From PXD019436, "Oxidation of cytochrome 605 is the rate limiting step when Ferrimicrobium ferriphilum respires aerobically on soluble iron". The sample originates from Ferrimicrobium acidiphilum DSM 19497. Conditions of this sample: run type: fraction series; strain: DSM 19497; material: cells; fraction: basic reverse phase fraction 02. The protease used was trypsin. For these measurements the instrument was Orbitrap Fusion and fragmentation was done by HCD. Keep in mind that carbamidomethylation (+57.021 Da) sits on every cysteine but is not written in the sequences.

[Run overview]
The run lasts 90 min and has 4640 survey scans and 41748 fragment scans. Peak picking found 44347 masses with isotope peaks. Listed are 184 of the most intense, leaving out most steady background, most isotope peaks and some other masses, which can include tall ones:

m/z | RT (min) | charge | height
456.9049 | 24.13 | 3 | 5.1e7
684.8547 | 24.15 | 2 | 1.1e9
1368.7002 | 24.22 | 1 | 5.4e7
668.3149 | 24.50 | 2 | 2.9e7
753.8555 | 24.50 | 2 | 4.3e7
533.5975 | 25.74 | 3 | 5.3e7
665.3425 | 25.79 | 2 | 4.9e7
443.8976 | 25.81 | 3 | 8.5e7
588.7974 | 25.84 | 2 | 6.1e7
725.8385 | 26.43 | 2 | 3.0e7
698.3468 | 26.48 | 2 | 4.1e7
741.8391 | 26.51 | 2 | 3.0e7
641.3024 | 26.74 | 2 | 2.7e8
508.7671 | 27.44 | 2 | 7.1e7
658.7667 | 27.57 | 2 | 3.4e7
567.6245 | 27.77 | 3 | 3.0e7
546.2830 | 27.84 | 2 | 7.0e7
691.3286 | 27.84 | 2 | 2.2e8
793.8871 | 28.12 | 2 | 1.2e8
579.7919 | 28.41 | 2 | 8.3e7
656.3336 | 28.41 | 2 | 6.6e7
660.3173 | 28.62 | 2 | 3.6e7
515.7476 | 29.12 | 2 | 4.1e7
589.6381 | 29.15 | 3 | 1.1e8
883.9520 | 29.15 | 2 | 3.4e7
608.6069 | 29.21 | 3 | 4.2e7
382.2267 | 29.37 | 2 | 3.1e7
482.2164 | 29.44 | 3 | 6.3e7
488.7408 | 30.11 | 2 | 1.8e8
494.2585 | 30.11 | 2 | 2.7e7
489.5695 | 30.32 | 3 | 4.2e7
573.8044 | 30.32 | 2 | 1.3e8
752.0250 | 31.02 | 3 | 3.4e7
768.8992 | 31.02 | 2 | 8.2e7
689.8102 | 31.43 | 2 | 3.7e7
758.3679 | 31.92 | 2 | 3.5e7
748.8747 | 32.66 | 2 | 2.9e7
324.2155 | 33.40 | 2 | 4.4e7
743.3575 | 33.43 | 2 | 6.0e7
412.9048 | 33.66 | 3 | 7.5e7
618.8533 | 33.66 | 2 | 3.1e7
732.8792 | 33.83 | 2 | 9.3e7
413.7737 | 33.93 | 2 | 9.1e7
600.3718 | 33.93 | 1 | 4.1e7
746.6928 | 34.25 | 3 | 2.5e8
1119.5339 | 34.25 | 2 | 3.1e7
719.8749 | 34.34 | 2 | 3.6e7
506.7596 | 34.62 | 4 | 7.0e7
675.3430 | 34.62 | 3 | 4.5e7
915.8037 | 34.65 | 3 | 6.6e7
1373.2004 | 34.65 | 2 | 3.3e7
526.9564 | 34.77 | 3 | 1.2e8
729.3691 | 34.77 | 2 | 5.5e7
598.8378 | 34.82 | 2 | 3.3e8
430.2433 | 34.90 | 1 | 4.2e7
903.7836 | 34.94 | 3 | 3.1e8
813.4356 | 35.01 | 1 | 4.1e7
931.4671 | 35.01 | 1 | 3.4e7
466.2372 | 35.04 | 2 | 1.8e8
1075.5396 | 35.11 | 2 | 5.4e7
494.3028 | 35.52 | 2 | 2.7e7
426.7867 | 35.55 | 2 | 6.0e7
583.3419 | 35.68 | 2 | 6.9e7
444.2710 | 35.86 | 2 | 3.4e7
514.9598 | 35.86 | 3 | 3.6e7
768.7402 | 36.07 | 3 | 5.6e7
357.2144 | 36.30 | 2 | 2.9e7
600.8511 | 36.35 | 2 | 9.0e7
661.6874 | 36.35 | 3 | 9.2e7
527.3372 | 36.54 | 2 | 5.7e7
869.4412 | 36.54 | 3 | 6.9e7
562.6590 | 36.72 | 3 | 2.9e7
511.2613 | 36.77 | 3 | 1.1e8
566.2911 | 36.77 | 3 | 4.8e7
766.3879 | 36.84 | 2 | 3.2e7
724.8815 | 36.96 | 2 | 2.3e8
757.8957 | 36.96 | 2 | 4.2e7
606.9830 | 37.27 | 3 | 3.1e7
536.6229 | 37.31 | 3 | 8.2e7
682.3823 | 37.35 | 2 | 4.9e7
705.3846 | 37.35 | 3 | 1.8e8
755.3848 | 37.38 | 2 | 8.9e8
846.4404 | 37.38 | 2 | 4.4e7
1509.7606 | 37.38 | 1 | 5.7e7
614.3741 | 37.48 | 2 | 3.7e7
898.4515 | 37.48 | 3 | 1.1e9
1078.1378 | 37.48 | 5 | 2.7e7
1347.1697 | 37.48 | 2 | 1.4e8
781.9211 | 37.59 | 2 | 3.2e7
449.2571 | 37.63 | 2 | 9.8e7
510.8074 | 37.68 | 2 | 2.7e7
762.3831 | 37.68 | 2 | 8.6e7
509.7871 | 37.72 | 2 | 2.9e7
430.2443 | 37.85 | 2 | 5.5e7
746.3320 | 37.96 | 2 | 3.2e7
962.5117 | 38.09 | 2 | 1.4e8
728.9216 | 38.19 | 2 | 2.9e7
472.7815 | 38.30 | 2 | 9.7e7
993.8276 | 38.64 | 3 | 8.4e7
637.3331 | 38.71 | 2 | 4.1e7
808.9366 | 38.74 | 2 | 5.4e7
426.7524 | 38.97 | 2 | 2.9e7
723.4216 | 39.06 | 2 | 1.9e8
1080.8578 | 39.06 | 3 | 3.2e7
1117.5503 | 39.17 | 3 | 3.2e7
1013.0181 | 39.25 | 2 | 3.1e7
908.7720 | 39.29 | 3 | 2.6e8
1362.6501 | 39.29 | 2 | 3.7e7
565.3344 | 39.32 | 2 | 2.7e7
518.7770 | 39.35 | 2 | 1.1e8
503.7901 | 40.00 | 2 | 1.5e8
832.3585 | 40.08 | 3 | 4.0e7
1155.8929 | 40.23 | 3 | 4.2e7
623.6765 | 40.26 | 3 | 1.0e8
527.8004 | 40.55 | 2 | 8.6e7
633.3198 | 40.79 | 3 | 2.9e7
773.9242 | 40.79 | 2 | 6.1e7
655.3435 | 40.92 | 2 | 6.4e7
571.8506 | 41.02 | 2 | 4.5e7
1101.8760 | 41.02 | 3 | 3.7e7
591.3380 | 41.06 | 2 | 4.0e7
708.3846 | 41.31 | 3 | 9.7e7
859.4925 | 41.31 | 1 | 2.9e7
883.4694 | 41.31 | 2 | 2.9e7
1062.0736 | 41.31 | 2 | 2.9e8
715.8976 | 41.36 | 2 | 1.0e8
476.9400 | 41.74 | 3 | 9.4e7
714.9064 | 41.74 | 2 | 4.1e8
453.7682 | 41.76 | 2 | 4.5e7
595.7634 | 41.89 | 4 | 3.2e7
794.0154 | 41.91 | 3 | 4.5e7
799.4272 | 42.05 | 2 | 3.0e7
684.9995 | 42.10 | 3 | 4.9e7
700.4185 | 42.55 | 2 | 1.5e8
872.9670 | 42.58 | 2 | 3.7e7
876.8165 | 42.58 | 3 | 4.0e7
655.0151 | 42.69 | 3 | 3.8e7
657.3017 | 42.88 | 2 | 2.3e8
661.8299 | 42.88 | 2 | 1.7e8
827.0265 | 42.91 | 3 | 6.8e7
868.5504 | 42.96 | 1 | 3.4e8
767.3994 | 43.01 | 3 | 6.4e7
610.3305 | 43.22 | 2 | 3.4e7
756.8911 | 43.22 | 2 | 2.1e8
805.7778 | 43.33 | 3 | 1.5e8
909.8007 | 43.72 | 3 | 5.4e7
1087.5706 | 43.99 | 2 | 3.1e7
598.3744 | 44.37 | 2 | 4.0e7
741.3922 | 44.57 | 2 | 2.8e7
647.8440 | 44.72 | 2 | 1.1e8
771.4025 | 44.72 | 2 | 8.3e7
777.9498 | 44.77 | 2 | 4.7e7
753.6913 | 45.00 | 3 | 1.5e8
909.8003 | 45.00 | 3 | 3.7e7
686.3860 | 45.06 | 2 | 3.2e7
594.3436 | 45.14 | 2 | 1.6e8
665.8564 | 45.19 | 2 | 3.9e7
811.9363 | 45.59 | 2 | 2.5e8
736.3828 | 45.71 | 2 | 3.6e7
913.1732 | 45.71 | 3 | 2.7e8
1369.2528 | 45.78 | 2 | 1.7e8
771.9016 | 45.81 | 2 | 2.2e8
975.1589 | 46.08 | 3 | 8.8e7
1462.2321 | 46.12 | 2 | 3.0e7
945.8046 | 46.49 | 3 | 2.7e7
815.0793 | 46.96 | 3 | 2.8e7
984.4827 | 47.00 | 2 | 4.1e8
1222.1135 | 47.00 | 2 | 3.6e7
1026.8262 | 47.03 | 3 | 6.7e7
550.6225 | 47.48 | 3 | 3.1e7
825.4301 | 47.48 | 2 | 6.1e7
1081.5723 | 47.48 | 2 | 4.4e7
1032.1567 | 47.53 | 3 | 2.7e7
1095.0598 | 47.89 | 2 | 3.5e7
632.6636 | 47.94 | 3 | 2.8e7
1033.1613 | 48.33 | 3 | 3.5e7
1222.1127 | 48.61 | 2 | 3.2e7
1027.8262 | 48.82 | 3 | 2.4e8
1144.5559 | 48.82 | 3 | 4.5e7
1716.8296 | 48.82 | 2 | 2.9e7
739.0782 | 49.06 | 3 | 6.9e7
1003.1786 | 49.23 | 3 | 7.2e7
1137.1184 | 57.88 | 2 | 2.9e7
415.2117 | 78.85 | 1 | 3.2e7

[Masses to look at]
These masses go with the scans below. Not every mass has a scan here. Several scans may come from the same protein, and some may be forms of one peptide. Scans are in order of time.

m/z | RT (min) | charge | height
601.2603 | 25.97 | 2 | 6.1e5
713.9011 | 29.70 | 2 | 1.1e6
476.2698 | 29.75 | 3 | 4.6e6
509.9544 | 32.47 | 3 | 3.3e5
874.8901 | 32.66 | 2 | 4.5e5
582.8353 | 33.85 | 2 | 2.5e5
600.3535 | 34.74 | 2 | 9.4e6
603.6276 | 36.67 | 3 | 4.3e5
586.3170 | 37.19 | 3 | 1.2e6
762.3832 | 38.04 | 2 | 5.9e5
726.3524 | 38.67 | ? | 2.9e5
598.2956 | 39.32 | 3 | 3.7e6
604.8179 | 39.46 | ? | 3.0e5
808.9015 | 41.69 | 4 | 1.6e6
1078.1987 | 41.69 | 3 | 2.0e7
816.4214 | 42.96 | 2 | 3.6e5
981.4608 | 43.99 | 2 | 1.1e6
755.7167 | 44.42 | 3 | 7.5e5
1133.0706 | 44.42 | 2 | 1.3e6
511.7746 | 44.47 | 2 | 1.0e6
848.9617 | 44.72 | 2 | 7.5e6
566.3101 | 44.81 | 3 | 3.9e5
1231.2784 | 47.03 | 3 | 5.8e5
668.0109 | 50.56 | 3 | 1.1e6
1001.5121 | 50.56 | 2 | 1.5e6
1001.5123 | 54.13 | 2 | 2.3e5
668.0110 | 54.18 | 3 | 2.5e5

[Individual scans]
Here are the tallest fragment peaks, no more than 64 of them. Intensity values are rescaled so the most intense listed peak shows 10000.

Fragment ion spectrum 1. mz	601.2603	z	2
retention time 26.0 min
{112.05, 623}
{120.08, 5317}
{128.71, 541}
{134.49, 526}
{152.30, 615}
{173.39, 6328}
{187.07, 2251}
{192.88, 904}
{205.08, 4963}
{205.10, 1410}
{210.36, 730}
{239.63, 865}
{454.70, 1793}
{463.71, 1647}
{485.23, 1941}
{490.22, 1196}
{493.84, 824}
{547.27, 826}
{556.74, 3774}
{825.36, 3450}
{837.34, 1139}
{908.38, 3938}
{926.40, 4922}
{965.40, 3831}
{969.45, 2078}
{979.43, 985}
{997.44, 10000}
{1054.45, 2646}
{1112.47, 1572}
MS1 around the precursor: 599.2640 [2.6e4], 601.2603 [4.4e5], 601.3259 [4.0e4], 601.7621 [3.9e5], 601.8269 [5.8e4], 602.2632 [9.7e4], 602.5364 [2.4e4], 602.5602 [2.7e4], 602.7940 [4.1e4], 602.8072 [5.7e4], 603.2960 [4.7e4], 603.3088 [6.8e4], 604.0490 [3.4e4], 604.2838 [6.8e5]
Ions assigned: 205.08 (y2), 1054.45 (y10), 205.10 (b2), 547.27 (b5), 825.36 (b7), 926.40 (b8), 463.71 (b8^2), 997.44 (b9), 1112.47 (b10), 556.74 (b10^2), 187.07 (y2-H2O), 908.38 (b8-H2O), 454.70 (b8-H2O^2), 979.43 (b9-H2O), 490.22 (b9-H2O^2), 969.45 (a9), 120.08 (immonium F)
Likeliest peptide: FGADRYDTADA, high

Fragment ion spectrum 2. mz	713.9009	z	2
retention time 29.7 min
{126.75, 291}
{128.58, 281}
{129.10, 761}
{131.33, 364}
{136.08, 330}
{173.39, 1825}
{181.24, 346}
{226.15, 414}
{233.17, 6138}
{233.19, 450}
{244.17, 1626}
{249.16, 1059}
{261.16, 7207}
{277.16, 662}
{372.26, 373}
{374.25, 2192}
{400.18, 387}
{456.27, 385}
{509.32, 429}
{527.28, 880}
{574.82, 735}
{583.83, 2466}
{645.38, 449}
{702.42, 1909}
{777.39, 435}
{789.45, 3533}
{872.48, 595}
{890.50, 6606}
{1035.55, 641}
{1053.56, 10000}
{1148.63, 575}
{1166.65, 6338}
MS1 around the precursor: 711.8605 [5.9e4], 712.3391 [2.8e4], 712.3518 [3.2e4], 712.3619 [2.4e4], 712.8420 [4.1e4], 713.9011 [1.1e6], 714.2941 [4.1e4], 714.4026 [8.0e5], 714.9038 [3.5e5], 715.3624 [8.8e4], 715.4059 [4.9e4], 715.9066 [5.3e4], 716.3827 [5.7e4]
Ions assigned: 244.17 (y2), 702.42 (y7), 789.45 (y8), 890.50 (y9), 1053.56 (y10), 527.28 (y10^2), 1166.65 (y11), 583.83 (y11^2), 261.16 (b2), 374.25 (b3), 129.10 (y1-H2O), 226.15 (y2-H2O), 872.48 (y9-H2O), 1035.55 (y10-H2O), 1148.63 (y11-H2O), 574.82 (y11-H2O^2), 233.17 (a2), 249.16 (internal-IY-CO), 277.16 (internal-IY), 136.08 (immonium Y)
Likeliest peptide: FIIYTSGTTAKPK, high

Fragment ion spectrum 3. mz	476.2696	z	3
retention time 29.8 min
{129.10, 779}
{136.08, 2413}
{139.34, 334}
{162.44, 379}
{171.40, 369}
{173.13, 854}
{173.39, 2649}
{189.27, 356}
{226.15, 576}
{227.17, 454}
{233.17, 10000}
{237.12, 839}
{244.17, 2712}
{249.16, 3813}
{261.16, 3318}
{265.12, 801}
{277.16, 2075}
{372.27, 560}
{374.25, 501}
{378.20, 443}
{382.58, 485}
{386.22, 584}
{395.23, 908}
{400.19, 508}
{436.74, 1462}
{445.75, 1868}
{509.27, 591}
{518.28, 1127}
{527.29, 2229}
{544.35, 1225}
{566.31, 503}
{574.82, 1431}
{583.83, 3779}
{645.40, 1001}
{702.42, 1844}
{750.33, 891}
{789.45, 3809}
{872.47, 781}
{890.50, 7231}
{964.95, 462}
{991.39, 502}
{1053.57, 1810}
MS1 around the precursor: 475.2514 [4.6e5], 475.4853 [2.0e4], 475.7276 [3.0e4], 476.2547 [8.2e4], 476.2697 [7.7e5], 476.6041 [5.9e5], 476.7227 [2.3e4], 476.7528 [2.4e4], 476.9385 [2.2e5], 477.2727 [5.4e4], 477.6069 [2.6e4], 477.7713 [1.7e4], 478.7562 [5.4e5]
Same neutral mass as scan 2, at another charge and at about the same time. The peaks in common include scan 2's b3, y2, y7, y8, y9, y10, y10^2 and y11^2.
Ions assigned: 244.17 (y2), 372.27 (y3), 544.35 (y5), 645.40 (y6), 702.42 (y7), 789.45 (y8), 395.23 (y8^2), 890.50 (y9), 445.75 (y9^2), 1053.57 (y10), 527.29 (y10^2), 583.83 (y11^2), 261.16 (b2), 374.25 (b3), 129.10 (y1-H2O), 226.15 (y2-H2O), 386.22 (y8-H2O^2), 436.74 (y9-H2O^2), 518.28 (y10-H2O^2), 574.82 (y11-H2O^2), 233.17 (a2), 227.17 (internal-II), 237.12 (internal-YT-CO), 249.16 (internal-IY-CO), 265.12 (internal-YT), 277.16 (internal-IY), 378.20 (internal-IYT), 136.08 (immonium Y)
Likeliest peptide: FIIYTSGTTAKPK, high

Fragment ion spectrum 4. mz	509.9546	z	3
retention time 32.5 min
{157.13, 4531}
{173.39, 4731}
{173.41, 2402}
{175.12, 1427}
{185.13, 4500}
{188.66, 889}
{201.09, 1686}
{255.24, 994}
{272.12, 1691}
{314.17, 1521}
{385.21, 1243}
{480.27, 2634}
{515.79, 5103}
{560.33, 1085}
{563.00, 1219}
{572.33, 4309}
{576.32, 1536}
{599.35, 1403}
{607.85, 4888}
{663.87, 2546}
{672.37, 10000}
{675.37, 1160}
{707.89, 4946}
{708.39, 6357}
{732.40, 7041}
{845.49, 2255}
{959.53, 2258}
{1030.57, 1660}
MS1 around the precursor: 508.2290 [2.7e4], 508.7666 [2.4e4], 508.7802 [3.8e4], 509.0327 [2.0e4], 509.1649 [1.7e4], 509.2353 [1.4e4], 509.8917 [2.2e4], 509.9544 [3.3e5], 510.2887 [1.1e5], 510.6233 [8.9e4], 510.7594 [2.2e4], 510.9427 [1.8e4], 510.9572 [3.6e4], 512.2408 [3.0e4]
Ions assigned: 175.12 (y1), 576.32 (y5), 675.37 (y6), 732.40 (y7), 845.49 (y8), 959.53 (y9), 480.27 (y9^2), 1030.57 (y10), 515.79 (y10^2), 572.33 (y11^2), 607.85 (y12^2), 672.37 (y13^2), 707.89 (y14^2), 185.13 (b2), 314.17 (b3), 385.21 (b4), 157.13 (a2), 201.09 (internal-AQ[+0.9840]), 272.12 (internal-AQ[+0.9840]A), 708.39 (y14^2+i)
Likeliest peptide: LAQ[+0.9840]ALANLGVTKGDR, high

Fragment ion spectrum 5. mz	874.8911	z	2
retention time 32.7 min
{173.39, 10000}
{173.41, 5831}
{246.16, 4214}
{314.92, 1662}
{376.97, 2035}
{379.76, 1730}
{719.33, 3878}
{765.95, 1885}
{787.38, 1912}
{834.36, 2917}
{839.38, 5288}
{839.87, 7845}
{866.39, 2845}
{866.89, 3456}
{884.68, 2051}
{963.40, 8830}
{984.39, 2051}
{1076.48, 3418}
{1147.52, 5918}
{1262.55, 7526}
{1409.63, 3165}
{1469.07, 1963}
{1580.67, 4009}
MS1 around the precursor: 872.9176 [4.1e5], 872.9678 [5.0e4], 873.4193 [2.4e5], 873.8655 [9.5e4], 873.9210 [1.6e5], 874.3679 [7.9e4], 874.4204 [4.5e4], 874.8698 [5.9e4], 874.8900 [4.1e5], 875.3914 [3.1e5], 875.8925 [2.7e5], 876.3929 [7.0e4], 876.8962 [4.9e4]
Ions assigned: 246.16 (y2), 719.33 (y6), 834.36 (y7), 963.40 (y8), 1076.48 (y9), 1147.52 (y10), 1262.55 (y11), 1409.63 (y12), 1580.67 (y14), 839.38 (y15^2), 839.87 (y15^2+i)
Likeliest peptide: APGNFDALEDETQDAR, high

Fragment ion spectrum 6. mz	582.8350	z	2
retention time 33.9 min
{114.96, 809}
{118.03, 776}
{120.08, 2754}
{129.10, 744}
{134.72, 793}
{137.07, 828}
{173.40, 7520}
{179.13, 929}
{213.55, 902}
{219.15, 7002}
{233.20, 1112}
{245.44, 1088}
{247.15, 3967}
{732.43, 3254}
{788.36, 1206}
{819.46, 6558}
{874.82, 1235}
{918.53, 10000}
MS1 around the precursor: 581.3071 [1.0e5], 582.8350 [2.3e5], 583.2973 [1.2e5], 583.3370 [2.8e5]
Ions assigned: 732.43 (y8), 819.46 (y9), 918.53 (y10), 247.15 (b2), 219.15 (a2), 120.08 (immonium F)
Likeliest peptide: FVVSGLTSGAVK, fairly high

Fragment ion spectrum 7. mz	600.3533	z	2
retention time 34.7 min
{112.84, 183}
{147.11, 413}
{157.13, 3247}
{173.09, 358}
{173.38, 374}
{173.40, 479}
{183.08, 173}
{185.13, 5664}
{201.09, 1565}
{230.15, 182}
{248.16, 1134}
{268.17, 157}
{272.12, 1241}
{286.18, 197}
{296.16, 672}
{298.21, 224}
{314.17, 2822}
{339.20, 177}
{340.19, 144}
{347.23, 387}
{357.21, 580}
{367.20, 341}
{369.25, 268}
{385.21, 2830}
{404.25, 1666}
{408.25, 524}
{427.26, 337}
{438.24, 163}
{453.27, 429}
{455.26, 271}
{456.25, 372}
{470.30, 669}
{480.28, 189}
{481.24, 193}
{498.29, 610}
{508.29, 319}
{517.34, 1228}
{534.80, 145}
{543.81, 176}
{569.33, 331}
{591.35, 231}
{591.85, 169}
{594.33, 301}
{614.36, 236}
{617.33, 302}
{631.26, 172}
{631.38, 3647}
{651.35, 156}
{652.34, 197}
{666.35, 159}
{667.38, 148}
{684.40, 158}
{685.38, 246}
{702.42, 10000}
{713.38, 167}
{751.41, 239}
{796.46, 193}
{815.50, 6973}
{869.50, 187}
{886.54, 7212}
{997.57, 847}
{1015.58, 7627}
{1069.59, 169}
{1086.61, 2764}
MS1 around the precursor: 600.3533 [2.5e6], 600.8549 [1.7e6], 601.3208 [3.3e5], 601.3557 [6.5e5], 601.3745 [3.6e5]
Against scan 4, the neutral mass is about 328.15 Da lighter. Recurring here: scan 4's b2, b3 and b4. Moved by the same mass: that scan's y5 to 248.16 (y2 here), y6 to 347.23 (y3 here), y7 to 404.25 (y4 here), y8 to 517.34 (y5 here), y9 to 631.38 (y6 here).
Ions assigned: 147.11 (y1), 248.16 (y2), 347.23 (y3), 404.25 (y4), 517.34 (y5), 631.38 (y6), 702.42 (y7), 815.50 (y8), 408.25 (y8^2), 886.54 (y9), 1015.58 (y10), 508.29 (y10^2), 1086.61 (y11), 543.81 (y11^2), 185.13 (b2), 314.17 (b3), 385.21 (b4), 498.29 (b5), 569.33 (b6), 796.46 (b8), 230.15 (y2-H2O), 614.36 (y6-NH3), 684.40 (y7-H2O), 685.38 (y7-NH3), 869.50 (y9-NH3), 997.57 (y10-H2O), 1069.59 (y11-NH3), 534.80 (y11-H2O^2), 296.16 (b3-H2O), 367.20 (b4-H2O), 480.28 (b5-H2O), 666.35 (b7-NH3), 157.13 (a2), 286.18 (a3), 357.21 (a4), 470.30 (a5), 591.35 (prec-H2O^2), 591.85 (prec-NH3^2), 173.09 (internal-AQ[+0.9840]-CO), 201.09 (internal-AQ[+0.9840]), 272.12 (internal-AQ[+0.9840]A)
Likeliest peptide: LAQ[+0.9840]ALANLGVTK, high

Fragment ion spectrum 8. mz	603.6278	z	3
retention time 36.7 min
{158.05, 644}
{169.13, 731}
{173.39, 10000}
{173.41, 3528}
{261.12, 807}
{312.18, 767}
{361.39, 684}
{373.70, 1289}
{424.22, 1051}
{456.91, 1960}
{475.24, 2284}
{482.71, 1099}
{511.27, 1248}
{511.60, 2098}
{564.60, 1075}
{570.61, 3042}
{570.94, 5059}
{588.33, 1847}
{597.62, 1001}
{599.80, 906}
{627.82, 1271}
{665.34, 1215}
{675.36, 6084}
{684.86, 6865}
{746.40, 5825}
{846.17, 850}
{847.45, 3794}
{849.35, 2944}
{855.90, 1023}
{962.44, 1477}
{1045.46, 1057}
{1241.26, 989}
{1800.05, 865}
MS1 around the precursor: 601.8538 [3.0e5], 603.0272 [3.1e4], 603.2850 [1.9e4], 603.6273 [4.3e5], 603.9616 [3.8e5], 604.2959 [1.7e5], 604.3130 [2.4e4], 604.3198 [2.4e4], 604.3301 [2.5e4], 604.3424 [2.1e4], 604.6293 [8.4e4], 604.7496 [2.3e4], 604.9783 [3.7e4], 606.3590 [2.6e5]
Ions assigned: 312.18 (y2), 475.24 (y3), 588.33 (y4), 675.36 (y5), 746.40 (y6), 373.70 (y6^2), 847.45 (y7), 424.22 (y7^2), 570.61 (y15^3), 849.35 (b8), 962.44 (b9), 169.13 (a2), 570.94 (y15^3+i)
Likeliest peptide: VPM[+15.9949]MSASELTASLYHR, low / VPMM[+15.9949]SASELTASLYHR, low
Positional isomers that this scan does not fully resolve.

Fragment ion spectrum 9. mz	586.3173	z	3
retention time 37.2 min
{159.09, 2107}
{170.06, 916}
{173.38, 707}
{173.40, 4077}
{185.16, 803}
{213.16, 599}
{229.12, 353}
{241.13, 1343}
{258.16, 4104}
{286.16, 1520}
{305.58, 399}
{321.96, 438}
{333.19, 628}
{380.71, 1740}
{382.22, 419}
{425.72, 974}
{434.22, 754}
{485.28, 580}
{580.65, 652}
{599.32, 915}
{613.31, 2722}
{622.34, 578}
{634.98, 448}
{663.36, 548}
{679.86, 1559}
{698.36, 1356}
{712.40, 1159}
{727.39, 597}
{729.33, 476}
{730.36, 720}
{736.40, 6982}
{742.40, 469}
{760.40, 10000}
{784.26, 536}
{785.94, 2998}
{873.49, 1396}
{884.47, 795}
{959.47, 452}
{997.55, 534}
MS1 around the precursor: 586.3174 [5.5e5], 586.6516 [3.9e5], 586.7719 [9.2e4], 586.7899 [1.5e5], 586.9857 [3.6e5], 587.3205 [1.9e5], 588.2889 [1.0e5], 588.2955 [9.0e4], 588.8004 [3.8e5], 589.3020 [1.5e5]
Ions assigned: 333.19 (y2), 663.36 (y6), 760.40 (y7), 380.71 (y7^2), 873.49 (y8), 622.34 (y11^2), 679.86 (y12^2), 736.40 (y13^2), 785.94 (y14^2), 286.16 (b2), 884.47 (b7), 997.55 (b8), 727.39 (y13-H2O^2), 434.22 (b7-NH3^2), 258.16 (a2), 580.65 (prec-NH3^3), 185.16 (internal-VI-CO), 213.16 (internal-VI), 229.12 (internal-IN[+0.9840]), 159.09 (immonium W)
Likeliest peptide: WVIN[+0.9840]QNKLPGTTAWK, low / WVINQ[+0.9840]NKLPGTTAWK, very low / WVINQN[+0.9840]KLPGTTAWK, very low
Positional isomers that this scan does not fully resolve.

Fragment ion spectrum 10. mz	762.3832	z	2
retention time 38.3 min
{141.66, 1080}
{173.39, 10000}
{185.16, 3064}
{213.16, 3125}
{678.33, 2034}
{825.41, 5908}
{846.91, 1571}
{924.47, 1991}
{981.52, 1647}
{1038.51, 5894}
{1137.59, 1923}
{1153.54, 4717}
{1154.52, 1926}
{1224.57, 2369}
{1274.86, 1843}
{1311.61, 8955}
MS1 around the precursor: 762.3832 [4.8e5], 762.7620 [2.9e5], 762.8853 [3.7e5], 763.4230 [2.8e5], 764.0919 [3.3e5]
Ions assigned: 678.33 (y6), 825.41 (y7), 924.47 (y8), 1038.51 (y10), 1153.54 (y11), 1224.57 (y12), 1311.61 (y13), 213.16 (b2), 185.16 (a2)
Likeliest peptide: LVSADGGVFNFGNAR, high

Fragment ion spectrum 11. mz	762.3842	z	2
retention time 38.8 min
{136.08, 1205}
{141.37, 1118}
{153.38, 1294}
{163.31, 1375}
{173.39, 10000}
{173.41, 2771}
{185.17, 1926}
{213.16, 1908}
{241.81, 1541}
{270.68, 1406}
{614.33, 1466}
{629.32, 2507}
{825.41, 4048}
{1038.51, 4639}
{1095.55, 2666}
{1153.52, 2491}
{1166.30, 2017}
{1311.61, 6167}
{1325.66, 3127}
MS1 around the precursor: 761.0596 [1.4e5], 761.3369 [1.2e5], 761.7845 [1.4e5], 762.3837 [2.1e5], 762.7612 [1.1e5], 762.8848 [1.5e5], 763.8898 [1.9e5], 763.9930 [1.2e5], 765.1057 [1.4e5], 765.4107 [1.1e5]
Same precursor as scan 10. The peaks in common include that scan's b2, y7, y10 and y13.
Ions assigned: 825.41 (y7), 1038.51 (y10), 1311.61 (y13), 213.16 (b2), 185.17 (a2)
Likeliest peptide: LVSADGGVFNFGNAR, fairly high

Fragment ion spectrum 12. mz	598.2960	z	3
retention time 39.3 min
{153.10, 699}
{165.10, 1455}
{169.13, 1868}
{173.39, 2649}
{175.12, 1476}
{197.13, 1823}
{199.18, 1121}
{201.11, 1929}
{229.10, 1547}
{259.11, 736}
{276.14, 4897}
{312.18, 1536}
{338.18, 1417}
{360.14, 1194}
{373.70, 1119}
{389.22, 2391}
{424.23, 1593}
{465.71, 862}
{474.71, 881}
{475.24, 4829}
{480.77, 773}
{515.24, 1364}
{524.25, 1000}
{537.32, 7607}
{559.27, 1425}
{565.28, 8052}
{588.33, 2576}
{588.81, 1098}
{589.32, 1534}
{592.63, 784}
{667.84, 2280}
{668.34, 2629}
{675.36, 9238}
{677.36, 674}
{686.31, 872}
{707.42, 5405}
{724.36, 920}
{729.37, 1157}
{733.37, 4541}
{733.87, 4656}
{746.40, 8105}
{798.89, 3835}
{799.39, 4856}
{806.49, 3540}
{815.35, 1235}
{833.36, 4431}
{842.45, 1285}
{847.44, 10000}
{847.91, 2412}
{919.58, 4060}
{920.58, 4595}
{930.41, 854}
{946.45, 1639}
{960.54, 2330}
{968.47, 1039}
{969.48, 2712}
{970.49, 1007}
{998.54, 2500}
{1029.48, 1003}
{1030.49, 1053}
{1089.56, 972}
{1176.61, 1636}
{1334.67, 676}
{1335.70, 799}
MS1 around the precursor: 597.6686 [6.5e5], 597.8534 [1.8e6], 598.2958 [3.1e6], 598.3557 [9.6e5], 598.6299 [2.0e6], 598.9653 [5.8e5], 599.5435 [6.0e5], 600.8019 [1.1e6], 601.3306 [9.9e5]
Ions assigned: 175.12 (y1), 312.18 (y2), 475.24 (y3), 588.33 (y4), 675.36 (y5), 338.18 (y5^2), 746.40 (y6), 373.70 (y6^2), 847.44 (y7), 424.23 (y7^2), 960.54 (y8), 480.77 (y8^2), 1089.56 (y9), 1176.61 (y10), 588.81 (y10^2), 1334.67 (y12), 667.84 (y12^2), 733.37 (y13^2), 798.89 (y14^2), 565.28 (y15^3), 197.13 (b2), 833.36 (b8), 946.45 (b9), 729.37 (y6-NH3), 724.36 (y13-H2O^2), 686.31 (b7-H2O), 815.35 (b8-H2O), 1029.48 (b10-H2O), 169.13 (a2), 592.63 (prec-NH3^3), 201.11 (internal-PM-CO), 229.10 (internal-PM), 360.14 (internal-PMM), 589.32 (y10^2+i), 668.34 (y12^2+i), 733.87 (y13^2+i), 799.39 (y14^2+i), 1030.49 (b10-H2O+i)
Likeliest peptide: VPMMSASELTASLYHR, high
Further peaks fit a co-eluting peptide: FQLVGIPPAPR, charge 2, m/z 597.85; its peaks: 276.14 (b2), 389.22 (b3), 537.32 (y5), 707.42 (y7), 806.49 (y8), 919.58 (y9)

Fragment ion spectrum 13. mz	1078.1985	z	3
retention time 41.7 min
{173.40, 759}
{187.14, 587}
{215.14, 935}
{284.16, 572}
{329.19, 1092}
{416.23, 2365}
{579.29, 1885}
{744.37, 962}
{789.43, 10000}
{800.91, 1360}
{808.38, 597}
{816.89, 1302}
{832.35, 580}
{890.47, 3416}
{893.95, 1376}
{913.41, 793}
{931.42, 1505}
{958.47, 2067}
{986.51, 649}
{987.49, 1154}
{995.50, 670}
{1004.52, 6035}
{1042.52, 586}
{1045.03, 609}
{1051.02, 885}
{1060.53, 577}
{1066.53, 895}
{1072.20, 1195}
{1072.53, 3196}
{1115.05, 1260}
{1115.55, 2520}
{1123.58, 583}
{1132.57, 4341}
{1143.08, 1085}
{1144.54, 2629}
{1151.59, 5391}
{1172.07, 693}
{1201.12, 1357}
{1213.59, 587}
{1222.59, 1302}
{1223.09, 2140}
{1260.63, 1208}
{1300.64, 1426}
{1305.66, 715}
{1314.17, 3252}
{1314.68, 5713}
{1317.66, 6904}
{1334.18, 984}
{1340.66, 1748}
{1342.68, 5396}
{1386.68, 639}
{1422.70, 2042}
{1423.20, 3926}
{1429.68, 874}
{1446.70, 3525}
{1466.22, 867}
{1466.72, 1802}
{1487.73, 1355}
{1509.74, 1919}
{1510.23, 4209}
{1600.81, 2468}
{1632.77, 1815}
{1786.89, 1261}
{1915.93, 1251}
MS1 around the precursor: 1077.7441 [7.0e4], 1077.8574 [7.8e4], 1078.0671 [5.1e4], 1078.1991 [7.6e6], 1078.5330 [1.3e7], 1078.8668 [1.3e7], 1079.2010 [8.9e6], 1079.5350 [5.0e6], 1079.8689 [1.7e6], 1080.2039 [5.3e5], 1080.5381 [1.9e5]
Ions assigned: 329.19 (y3), 416.23 (y4), 579.29 (y5), 789.43 (y7), 890.47 (y8), 1004.52 (y9), 1132.57 (y10), 1260.63 (y11), 1317.66 (y12), 1446.70 (y13), 1632.77 (y14), 816.89 (y14^2), 1045.03 (y18^2), 1151.59 (y20^2), 1201.12 (y21^2), 1314.17 (y23^2), 1342.68 (y24^2), 1422.70 (y25^2), 1466.22 (y26^2), 1509.74 (y27^2), 215.14 (b2), 832.35 (b8), 931.42 (b9), 1144.54 (b11), 1340.66 (b13), 1487.73 (b14), 744.37 (b14^2), 1600.81 (b15), 800.91 (b15^2), 1786.89 (b16), 893.95 (b16^2), 1915.93 (b17), 958.47 (b17^2), 1051.02 (b19^2), 1115.05 (b20^2), 1172.07 (b21^2), 1222.59 (b22^2), 986.51 (y9-H2O), 987.49 (y9-NH3), 1115.55 (y10-NH3), 1300.64 (y12-NH3), 1429.68 (y13-NH3), 808.38 (y14-NH3^2), 1143.08 (y20-NH3^2), 1305.66 (y23-NH3^2), 1334.18 (y24-NH3^2), 284.16 (b3-H2O), 913.41 (b9-H2O), 1213.59 (b22-H2O^2), 187.14 (a2), 1072.20 (prec-H2O^3), 1072.53 (prec-NH3^3), 1223.09 (b22^2+i), 1314.68 (y23^2+i), 1423.20 (y25^2+i), 1466.72 (y26^2+i), 1510.23 (y27^2+i)
Likeliest peptide: LTSSCGPEVGRPVFLWEGQQNTPLYSGPR, high

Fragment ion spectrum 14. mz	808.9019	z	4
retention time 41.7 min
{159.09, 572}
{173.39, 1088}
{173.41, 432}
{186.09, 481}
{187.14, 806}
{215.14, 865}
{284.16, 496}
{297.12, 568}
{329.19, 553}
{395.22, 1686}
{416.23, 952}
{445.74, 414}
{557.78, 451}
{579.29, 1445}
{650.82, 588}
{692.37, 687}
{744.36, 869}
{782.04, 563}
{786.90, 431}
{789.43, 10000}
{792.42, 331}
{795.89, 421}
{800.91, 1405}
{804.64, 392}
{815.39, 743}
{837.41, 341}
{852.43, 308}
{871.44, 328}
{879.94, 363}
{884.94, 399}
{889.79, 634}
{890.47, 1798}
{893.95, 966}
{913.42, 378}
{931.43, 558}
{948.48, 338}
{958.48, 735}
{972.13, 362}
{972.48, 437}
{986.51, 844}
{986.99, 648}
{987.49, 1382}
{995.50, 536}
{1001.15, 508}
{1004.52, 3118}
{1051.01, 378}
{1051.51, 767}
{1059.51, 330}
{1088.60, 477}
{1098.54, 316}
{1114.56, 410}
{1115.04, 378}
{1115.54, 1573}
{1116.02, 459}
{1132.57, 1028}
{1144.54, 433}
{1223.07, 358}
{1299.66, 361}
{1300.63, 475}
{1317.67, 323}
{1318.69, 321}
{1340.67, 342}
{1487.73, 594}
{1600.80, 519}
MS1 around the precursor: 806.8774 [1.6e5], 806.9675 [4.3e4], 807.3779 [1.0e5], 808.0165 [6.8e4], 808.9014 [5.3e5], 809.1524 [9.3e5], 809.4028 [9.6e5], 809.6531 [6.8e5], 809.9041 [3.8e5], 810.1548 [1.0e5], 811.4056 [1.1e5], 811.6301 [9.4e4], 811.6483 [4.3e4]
The same neutral mass as scan 13, in a different charge state and at about the same time. Recurring here: that scan's y3, y4, y5, y7, y8, y9, y10 and y12.
Ions assigned: 329.19 (y3), 416.23 (y4), 579.29 (y5), 692.37 (y6), 789.43 (y7), 395.22 (y7^2), 890.47 (y8), 445.74 (y8^2), 1004.52 (y9), 1132.57 (y10), 1317.67 (y12), 215.14 (b2), 931.43 (b9), 1144.54 (b11), 1340.67 (b13), 1487.73 (b14), 744.36 (b14^2), 1600.80 (b15), 800.91 (b15^2), 893.95 (b16^2), 958.48 (b17^2), 986.99 (b18^2), 1051.01 (b19^2), 1115.04 (b20^2), 986.51 (y9-H2O), 987.49 (y9-NH3), 1114.56 (y10-H2O), 1115.54 (y10-NH3), 557.78 (y10-H2O^2), 1299.66 (y12-H2O), 1300.63 (y12-NH3), 650.82 (y12-NH3^2), 284.16 (b3-H2O), 884.94 (b16-H2O^2), 187.14 (a2), 804.64 (prec-NH3^4), 186.09 (internal-GQ), 159.09 (immonium W), 1051.51 (b19^2+i)
Likeliest peptide: LTSSCGPEVGRPVFLWEGQQNTPLYSGPR, high

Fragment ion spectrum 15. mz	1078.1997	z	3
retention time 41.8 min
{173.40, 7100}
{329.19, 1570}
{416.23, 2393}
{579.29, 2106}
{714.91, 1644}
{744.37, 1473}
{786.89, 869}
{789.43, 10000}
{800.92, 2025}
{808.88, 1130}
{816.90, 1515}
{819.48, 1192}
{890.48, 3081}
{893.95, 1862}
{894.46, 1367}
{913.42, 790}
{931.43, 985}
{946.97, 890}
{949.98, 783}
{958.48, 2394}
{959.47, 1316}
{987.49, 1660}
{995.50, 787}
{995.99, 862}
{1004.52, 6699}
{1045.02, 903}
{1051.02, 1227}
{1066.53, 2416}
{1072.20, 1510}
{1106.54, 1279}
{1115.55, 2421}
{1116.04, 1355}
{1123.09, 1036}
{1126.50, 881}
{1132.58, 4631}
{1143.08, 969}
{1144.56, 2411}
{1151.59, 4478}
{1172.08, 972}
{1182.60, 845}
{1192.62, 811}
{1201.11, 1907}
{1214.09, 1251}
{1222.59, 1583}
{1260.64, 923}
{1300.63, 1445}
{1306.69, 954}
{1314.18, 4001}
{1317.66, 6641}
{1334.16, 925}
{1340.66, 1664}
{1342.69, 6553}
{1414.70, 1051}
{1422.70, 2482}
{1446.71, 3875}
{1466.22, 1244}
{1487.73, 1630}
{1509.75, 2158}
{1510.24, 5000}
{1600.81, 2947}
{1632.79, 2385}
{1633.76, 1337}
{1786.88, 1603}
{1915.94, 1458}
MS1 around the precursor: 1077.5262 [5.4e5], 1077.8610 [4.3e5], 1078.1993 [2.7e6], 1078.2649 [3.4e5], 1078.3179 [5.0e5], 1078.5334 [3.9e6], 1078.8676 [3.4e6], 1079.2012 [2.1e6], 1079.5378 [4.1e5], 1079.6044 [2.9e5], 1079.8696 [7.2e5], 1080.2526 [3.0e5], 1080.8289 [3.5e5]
Same neutral mass as scan 14, at another charge and at about the same time. Recurring here: scan 14's y3, y4, y5, y7, y8, y9, y10 and y12.
Ions assigned: 329.19 (y3), 416.23 (y4), 579.29 (y5), 789.43 (y7), 890.48 (y8), 1004.52 (y9), 1132.58 (y10), 1260.64 (y11), 1317.66 (y12), 1446.71 (y13), 1632.79 (y14), 816.90 (y14^2), 946.97 (y16^2), 1045.02 (y18^2), 1123.09 (y19^2), 1151.59 (y20^2), 1201.11 (y21^2), 1314.18 (y23^2), 1342.69 (y24^2), 1422.70 (y25^2), 1466.22 (y26^2), 1509.75 (y27^2), 931.43 (b9), 1144.56 (b11), 1340.66 (b13), 1487.73 (b14), 744.37 (b14^2), 1600.81 (b15), 800.92 (b15^2), 1786.88 (b16), 893.95 (b16^2), 1915.94 (b17), 958.48 (b17^2), 1051.02 (b19^2), 1172.08 (b21^2), 1222.59 (b22^2), 987.49 (y9-NH3), 1115.55 (y10-NH3), 1300.63 (y12-NH3), 1143.08 (y20-NH3^2), 1192.62 (y21-NH3^2), 1334.16 (y24-NH3^2), 913.42 (b9-H2O), 1106.54 (b20-NH3^2), 1214.09 (b22-NH3^2), 1072.20 (prec-H2O^3)
Likeliest peptide: LTSSCGPEVGRPVFLWEGQQNTPLYSGPR, high

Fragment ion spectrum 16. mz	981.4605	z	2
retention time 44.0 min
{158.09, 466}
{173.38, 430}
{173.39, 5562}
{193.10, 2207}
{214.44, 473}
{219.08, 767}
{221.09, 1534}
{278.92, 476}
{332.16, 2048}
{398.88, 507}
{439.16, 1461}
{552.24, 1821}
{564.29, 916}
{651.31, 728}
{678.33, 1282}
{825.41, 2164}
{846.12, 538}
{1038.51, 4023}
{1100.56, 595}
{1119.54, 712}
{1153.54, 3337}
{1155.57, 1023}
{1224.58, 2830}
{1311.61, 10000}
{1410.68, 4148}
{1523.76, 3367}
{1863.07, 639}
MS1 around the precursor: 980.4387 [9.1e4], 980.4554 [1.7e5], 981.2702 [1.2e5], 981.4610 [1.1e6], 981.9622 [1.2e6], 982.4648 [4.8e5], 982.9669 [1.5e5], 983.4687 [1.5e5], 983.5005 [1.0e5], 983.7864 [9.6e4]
Relative to scan 11, the neutral mass is about 438.15 Da heavier. The peaks in common include scan 11's y7, y10 and y13. Shifted by that mass: scan 11's b2 to 651.31 (b5 here).
Ions assigned: 564.29 (y5), 678.33 (y6), 825.41 (y7), 1038.51 (y10), 1153.54 (y11), 1224.58 (y12), 1311.61 (y13), 1410.68 (y14), 1523.76 (y15), 221.09 (b2), 439.16 (b3), 552.24 (b4), 651.31 (b5), 158.09 (y1-NH3), 193.10 (a2), 332.16 (internal-W[+31.9898]L)
Likeliest peptide: GYW[+31.9898]LVSADGGVFNFGNAR, fairly high

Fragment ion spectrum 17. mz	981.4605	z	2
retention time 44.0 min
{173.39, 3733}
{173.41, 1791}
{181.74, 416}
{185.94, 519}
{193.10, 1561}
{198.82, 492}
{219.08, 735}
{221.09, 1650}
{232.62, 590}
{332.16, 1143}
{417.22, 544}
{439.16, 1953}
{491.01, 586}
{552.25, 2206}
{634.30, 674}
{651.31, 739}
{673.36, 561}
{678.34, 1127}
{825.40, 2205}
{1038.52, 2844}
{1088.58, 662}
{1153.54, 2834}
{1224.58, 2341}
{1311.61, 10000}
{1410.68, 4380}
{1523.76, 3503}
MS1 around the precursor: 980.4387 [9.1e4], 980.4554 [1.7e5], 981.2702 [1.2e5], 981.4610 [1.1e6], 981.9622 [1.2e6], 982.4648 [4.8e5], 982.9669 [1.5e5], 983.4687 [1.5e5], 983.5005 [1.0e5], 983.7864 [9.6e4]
The same precursor as scan 16 and at about the same time. Recurring here: that scan's y6, y7, y10, y11, y12, y13, y14 and y15.
Ions assigned: 417.22 (y4), 678.34 (y6), 825.40 (y7), 1038.52 (y10), 1153.54 (y11), 1224.58 (y12), 1311.61 (y13), 1410.68 (y14), 1523.76 (y15), 221.09 (b2), 439.16 (b3), 552.25 (b4), 651.31 (b5), 193.10 (a2), 332.16 (internal-W[+31.9898]L)
Likeliest peptide: GYW[+31.9898]LVSADGGVFNFGNAR, fairly high

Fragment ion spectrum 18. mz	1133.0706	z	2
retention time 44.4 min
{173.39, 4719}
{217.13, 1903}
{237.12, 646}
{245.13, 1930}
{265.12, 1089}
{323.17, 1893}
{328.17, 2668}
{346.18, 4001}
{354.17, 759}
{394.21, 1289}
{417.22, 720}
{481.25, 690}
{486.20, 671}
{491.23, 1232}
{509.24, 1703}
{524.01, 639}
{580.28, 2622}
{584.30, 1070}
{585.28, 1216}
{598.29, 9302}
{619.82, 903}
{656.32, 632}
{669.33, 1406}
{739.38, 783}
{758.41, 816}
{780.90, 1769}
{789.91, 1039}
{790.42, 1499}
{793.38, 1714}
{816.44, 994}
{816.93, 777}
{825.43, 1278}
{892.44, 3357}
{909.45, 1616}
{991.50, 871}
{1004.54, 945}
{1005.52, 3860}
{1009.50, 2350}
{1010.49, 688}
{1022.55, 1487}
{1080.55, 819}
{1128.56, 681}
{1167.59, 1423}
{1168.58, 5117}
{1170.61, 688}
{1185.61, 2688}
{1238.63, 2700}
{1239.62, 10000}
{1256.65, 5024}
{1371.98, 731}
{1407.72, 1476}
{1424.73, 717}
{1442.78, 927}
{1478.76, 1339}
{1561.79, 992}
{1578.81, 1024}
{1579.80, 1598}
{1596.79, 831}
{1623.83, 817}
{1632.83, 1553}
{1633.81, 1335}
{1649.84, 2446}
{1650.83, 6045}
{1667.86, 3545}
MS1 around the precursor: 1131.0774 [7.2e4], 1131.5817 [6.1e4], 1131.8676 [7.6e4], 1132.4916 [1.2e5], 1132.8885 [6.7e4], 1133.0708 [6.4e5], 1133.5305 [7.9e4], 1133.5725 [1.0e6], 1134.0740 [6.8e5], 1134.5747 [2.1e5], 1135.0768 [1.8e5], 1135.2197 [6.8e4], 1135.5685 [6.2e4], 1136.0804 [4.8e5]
Ions assigned: 354.17 (y3), 598.29 (y5), 669.33 (y6), 1009.50 (y10), 1080.55 (y11), 909.45 (b9), 1022.55 (b10), 1185.61 (b11), 1256.65 (b12), 1424.73 (b14), 1667.86 (b17), 580.28 (y5-H2O), 991.50 (y10-H2O), 486.20 (b5-NH3), 793.38 (b8-NH3), 892.44 (b9-NH3), 1004.54 (b10-H2O), 1005.52 (b10-NH3), 1167.59 (b11-H2O), 1168.58 (b11-NH3), 584.30 (b11-H2O^2), 1238.63 (b12-H2O), 1239.62 (b12-NH3), 619.82 (b12-H2O^2), 1407.72 (b14-NH3), 1478.76 (b15-NH3), 739.38 (b15-H2O^2), 1578.81 (b16-H2O), 1579.80 (b16-NH3), 789.91 (b16-H2O^2), 1649.84 (b17-H2O), 1650.83 (b17-NH3), 825.43 (b17-H2O^2), 217.13 (internal-PF-CO), 237.12 (internal-TY-CO), 245.13 (internal-PF), 265.12 (internal-TY), 328.17 (internal-PFT-H2O), 346.18 (internal-PFT), 417.22 (internal-TAPF), 509.24 (internal-PFTY), 790.42 (b16-H2O^2+i)
Likeliest peptide: QPGGYVAHVLYAPAATAPFTYA, fairly high

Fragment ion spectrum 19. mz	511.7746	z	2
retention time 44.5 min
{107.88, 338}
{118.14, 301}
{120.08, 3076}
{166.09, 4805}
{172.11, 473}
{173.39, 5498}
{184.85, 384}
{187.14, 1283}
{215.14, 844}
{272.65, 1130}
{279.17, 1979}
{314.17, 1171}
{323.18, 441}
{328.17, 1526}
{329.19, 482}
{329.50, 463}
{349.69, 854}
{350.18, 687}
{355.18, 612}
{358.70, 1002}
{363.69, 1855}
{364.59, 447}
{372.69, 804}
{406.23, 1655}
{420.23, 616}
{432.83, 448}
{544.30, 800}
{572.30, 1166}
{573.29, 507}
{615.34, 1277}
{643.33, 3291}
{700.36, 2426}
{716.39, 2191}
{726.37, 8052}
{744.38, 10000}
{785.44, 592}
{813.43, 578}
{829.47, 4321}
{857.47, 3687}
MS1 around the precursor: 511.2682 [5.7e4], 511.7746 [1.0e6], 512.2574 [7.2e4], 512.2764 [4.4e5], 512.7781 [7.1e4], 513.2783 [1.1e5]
Ions assigned: 166.09 (y1), 279.17 (y2), 328.17 (b3), 572.30 (b5), 643.33 (b6), 744.38 (b7), 372.69 (b7^2), 857.47 (b8), 726.37 (b7-H2O), 363.69 (b7-H2O^2), 420.23 (b8-H2O^2), 544.30 (a5), 615.34 (a6), 716.39 (a7), 829.47 (a8), 187.14 (internal-TL-CO), 215.14 (internal-TL), 120.08 (immonium F)
Likeliest peptide: GRNPFATLF, high

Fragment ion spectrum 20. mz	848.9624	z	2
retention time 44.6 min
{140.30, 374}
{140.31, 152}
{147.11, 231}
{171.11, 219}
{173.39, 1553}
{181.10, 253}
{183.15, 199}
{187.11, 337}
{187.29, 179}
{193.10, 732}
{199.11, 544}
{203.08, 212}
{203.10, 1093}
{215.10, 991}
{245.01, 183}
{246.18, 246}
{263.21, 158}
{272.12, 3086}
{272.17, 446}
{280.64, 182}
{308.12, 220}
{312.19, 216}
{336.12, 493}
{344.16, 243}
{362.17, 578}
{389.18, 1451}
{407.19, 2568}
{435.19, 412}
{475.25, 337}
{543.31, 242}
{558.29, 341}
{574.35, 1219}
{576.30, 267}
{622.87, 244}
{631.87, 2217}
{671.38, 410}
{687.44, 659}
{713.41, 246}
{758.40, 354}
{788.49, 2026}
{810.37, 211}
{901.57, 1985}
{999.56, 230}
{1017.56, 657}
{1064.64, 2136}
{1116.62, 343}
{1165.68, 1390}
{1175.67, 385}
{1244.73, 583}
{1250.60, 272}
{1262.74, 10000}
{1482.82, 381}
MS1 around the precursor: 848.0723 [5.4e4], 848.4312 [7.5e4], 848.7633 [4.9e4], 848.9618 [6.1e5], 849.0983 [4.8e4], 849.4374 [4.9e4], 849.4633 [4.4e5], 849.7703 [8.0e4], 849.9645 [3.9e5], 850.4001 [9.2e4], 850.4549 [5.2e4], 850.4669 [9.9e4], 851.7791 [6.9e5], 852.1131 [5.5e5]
Ions assigned: 147.11 (y1), 246.18 (y2), 574.35 (y5), 687.44 (y6), 788.49 (y7), 901.57 (y8), 1064.64 (y9), 1165.68 (y10), 1262.74 (y11), 631.87 (y11^2), 713.41 (y12^2), 1482.82 (y13), 215.10 (b2), 272.12 (b3), 435.19 (b4), 1244.73 (y11-H2O), 622.87 (y11-H2O^2), 187.11 (a2), 407.19 (a4), 171.11 (internal-PT-CO), 181.10 (internal-PT-H2O), 199.11 (internal-PT), 336.12 (internal-DGY), 344.16 (internal-YPT-H2O), 362.17 (internal-YPT), 475.25 (internal-PTYL), 576.30 (internal-PTYLT)
Likeliest peptide: VDGYPTYLTISQLVK, high

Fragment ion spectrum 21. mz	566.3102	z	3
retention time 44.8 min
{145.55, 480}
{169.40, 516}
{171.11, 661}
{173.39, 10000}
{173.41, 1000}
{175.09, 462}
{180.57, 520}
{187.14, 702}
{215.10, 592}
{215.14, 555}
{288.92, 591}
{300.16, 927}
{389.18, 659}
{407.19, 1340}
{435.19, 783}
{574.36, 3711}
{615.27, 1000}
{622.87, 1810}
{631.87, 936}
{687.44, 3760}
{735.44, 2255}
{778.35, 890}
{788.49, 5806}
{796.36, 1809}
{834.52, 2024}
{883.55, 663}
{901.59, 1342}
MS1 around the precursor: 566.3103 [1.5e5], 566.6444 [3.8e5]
The same neutral mass as scan 20, at another charge and at about the same time. Shared peaks include scan 20's b2, b4, y5, y6, y7, y8 and y11^2.
Ions assigned: 574.36 (y5), 687.44 (y6), 788.49 (y7), 901.59 (y8), 631.87 (y11^2), 215.10 (b2), 435.19 (b4), 796.36 (b7), 883.55 (y8-H2O), 622.87 (y11-H2O^2), 615.27 (b6-H2O), 778.35 (b7-H2O), 407.19 (a4), 187.14 (internal-LT-CO), 215.14 (internal-LT)
Likeliest peptide: VDGYPTYLTISQLVK, fairly high

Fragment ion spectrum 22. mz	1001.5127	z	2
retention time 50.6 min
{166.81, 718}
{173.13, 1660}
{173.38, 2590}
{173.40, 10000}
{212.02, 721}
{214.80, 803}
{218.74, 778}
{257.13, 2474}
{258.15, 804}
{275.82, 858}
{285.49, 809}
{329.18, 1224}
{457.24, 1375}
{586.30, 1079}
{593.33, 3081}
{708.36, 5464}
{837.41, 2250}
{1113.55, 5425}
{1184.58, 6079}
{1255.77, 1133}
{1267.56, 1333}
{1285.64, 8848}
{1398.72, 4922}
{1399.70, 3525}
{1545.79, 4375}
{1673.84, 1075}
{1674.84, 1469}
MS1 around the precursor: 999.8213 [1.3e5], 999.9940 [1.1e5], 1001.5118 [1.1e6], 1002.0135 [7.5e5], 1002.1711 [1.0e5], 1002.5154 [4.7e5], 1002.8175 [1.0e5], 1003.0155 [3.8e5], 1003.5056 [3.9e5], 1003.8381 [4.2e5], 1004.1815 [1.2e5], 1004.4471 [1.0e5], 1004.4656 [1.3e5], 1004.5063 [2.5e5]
Ions assigned: 593.33 (y5), 708.36 (y6), 837.41 (y7), 1113.55 (y9), 1184.58 (y10), 1285.64 (y11), 1398.72 (y12), 1545.79 (y13), 1673.84 (y14), 329.18 (b3), 457.24 (b4), 258.15 (y2-H2O), 586.30 (b5-H2O), 173.13 (a2), 257.13 (internal-QQ), 1674.84 (y14+i)
Likeliest peptide: TVQQFLTAIYEN[+0.9840]GFIEK, high

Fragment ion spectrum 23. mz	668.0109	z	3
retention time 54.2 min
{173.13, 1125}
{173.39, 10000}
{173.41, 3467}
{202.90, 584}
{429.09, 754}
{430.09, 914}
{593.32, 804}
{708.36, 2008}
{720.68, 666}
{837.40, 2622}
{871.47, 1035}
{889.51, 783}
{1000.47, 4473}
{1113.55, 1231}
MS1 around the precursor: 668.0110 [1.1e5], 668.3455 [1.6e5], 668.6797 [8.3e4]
The same neutral mass as scan 22, at another charge, but 4 min later. Recurring here: that scan's y5, y6, y7 and y9.
Ions assigned: 593.32 (y5), 708.36 (y6), 837.40 (y7), 1000.47 (y8), 1113.55 (y9), 871.47 (b8-H2O), 173.13 (a2)
Likeliest peptide: TVQQFLTAIYEN[+0.9840]GFIEK, fairly high

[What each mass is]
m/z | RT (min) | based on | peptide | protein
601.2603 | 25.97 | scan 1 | FGADRYDTADA | acsA1
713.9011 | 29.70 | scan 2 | FIIYTSGTTAKPK | acsA1
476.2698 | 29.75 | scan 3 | FIIYTSGTTAKPK | acsA1
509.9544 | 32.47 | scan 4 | LAQ[+0.9840]ALANLGVTKGDR | acsA1
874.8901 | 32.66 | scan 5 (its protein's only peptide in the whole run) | APGNFDALEDETQDAR | cdsA (rests on one peptide)
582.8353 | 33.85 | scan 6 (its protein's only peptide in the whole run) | FVVSGLTSGAVK | sugB (rests on one peptide)
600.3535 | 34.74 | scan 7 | LAQ[+0.9840]ALANLGVTK | acsA1
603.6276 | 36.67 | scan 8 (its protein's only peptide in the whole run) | VPM[+15.9949]MSASELTASLYHR (site uncertain) | dhaK (rests on one peptide)
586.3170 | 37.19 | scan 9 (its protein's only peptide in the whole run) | WVIN[+0.9840]QNKLPGTTAWK (site uncertain) | N,N-dimethylformamidase beta subunit-like C-terminal domain-containing protein (A0A0D8FRJ6) (rests on one peptide)
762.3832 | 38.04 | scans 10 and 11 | LVSADGGVFNFGNAR | Uncharacterized protein (A0A0D8FXQ7)
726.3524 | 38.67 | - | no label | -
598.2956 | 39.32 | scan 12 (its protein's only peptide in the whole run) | VPMMSASELTASLYHR | dhaK (rests on one peptide)
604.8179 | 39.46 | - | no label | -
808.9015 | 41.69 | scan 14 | LTSSCGPEVGRPVFLWEGQQNTPLYSGPR | Glycosyltransferase RgtA/B/C/D-like domain-containing protein (A0A0D8FQC8)
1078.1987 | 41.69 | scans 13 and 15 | LTSSCGPEVGRPVFLWEGQQNTPLYSGPR | Glycosyltransferase RgtA/B/C/D-like domain-containing protein (A0A0D8FQC8)
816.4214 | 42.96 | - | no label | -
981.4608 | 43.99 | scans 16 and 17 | GYW[+31.9898]LVSADGGVFNFGNAR | Uncharacterized protein (A0A0D8FXQ7)
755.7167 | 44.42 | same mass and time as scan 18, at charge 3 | QPGGYVAHVLYAPAATAPFTYA | Glycosyltransferase RgtA/B/C/D-like domain-containing protein (A0A0D8FQC8)
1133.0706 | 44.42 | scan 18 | QPGGYVAHVLYAPAATAPFTYA | Glycosyltransferase RgtA/B/C/D-like domain-containing protein (A0A0D8FQC8)
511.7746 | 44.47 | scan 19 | GRNPFATLF | Glycosyltransferase RgtA/B/C/D-like domain-containing protein (A0A0D8FQC8)
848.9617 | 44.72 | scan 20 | VDGYPTYLTISQLVK | Glycosyltransferase RgtA/B/C/D-like domain-containing protein (A0A0D8FQC8)
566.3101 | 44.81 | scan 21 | VDGYPTYLTISQLVK | Glycosyltransferase RgtA/B/C/D-like domain-containing protein (A0A0D8FQC8)
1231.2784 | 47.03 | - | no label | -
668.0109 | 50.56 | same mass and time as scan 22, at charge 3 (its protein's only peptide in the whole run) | TVQQFLTAIYEN[+0.9840]GFIEK | metG (rests on one peptide)
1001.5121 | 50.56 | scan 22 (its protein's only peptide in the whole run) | TVQQFLTAIYEN[+0.9840]GFIEK | metG (rests on one peptide)
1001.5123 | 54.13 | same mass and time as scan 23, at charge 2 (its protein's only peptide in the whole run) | TVQQFLTAIYEN[+0.9840]GFIEK | metG (rests on one peptide)
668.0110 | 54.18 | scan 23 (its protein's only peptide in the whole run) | TVQQFLTAIYEN[+0.9840]GFIEK | metG (rests on one peptide)

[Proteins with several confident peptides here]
- Scans 1, 2, 3, 4 and 7: 4 peptides of acetate--CoA ligase (acsA1, A0A0D8FU52). These scans cover residues 133-147, 271-283 and 503-513 of its 655 residues.
- Scans 10, 11, 16 and 17: 2 peptides of Uncharacterized protein (FEAC_00480, A0A0D8FXQ7). These scans cover residues 153-170 of its 644 residues.
- Scans 13, 14, 15, 18, 19, 20 and 21: 4 peptides of Glycosyltransferase RgtA/B/C/D-like domain-containing protein (FEAC_29130, A0A0D8FQC8). These scans cover residues 85-93, 519-533, 678-706 and 737-758 of its 767 residues.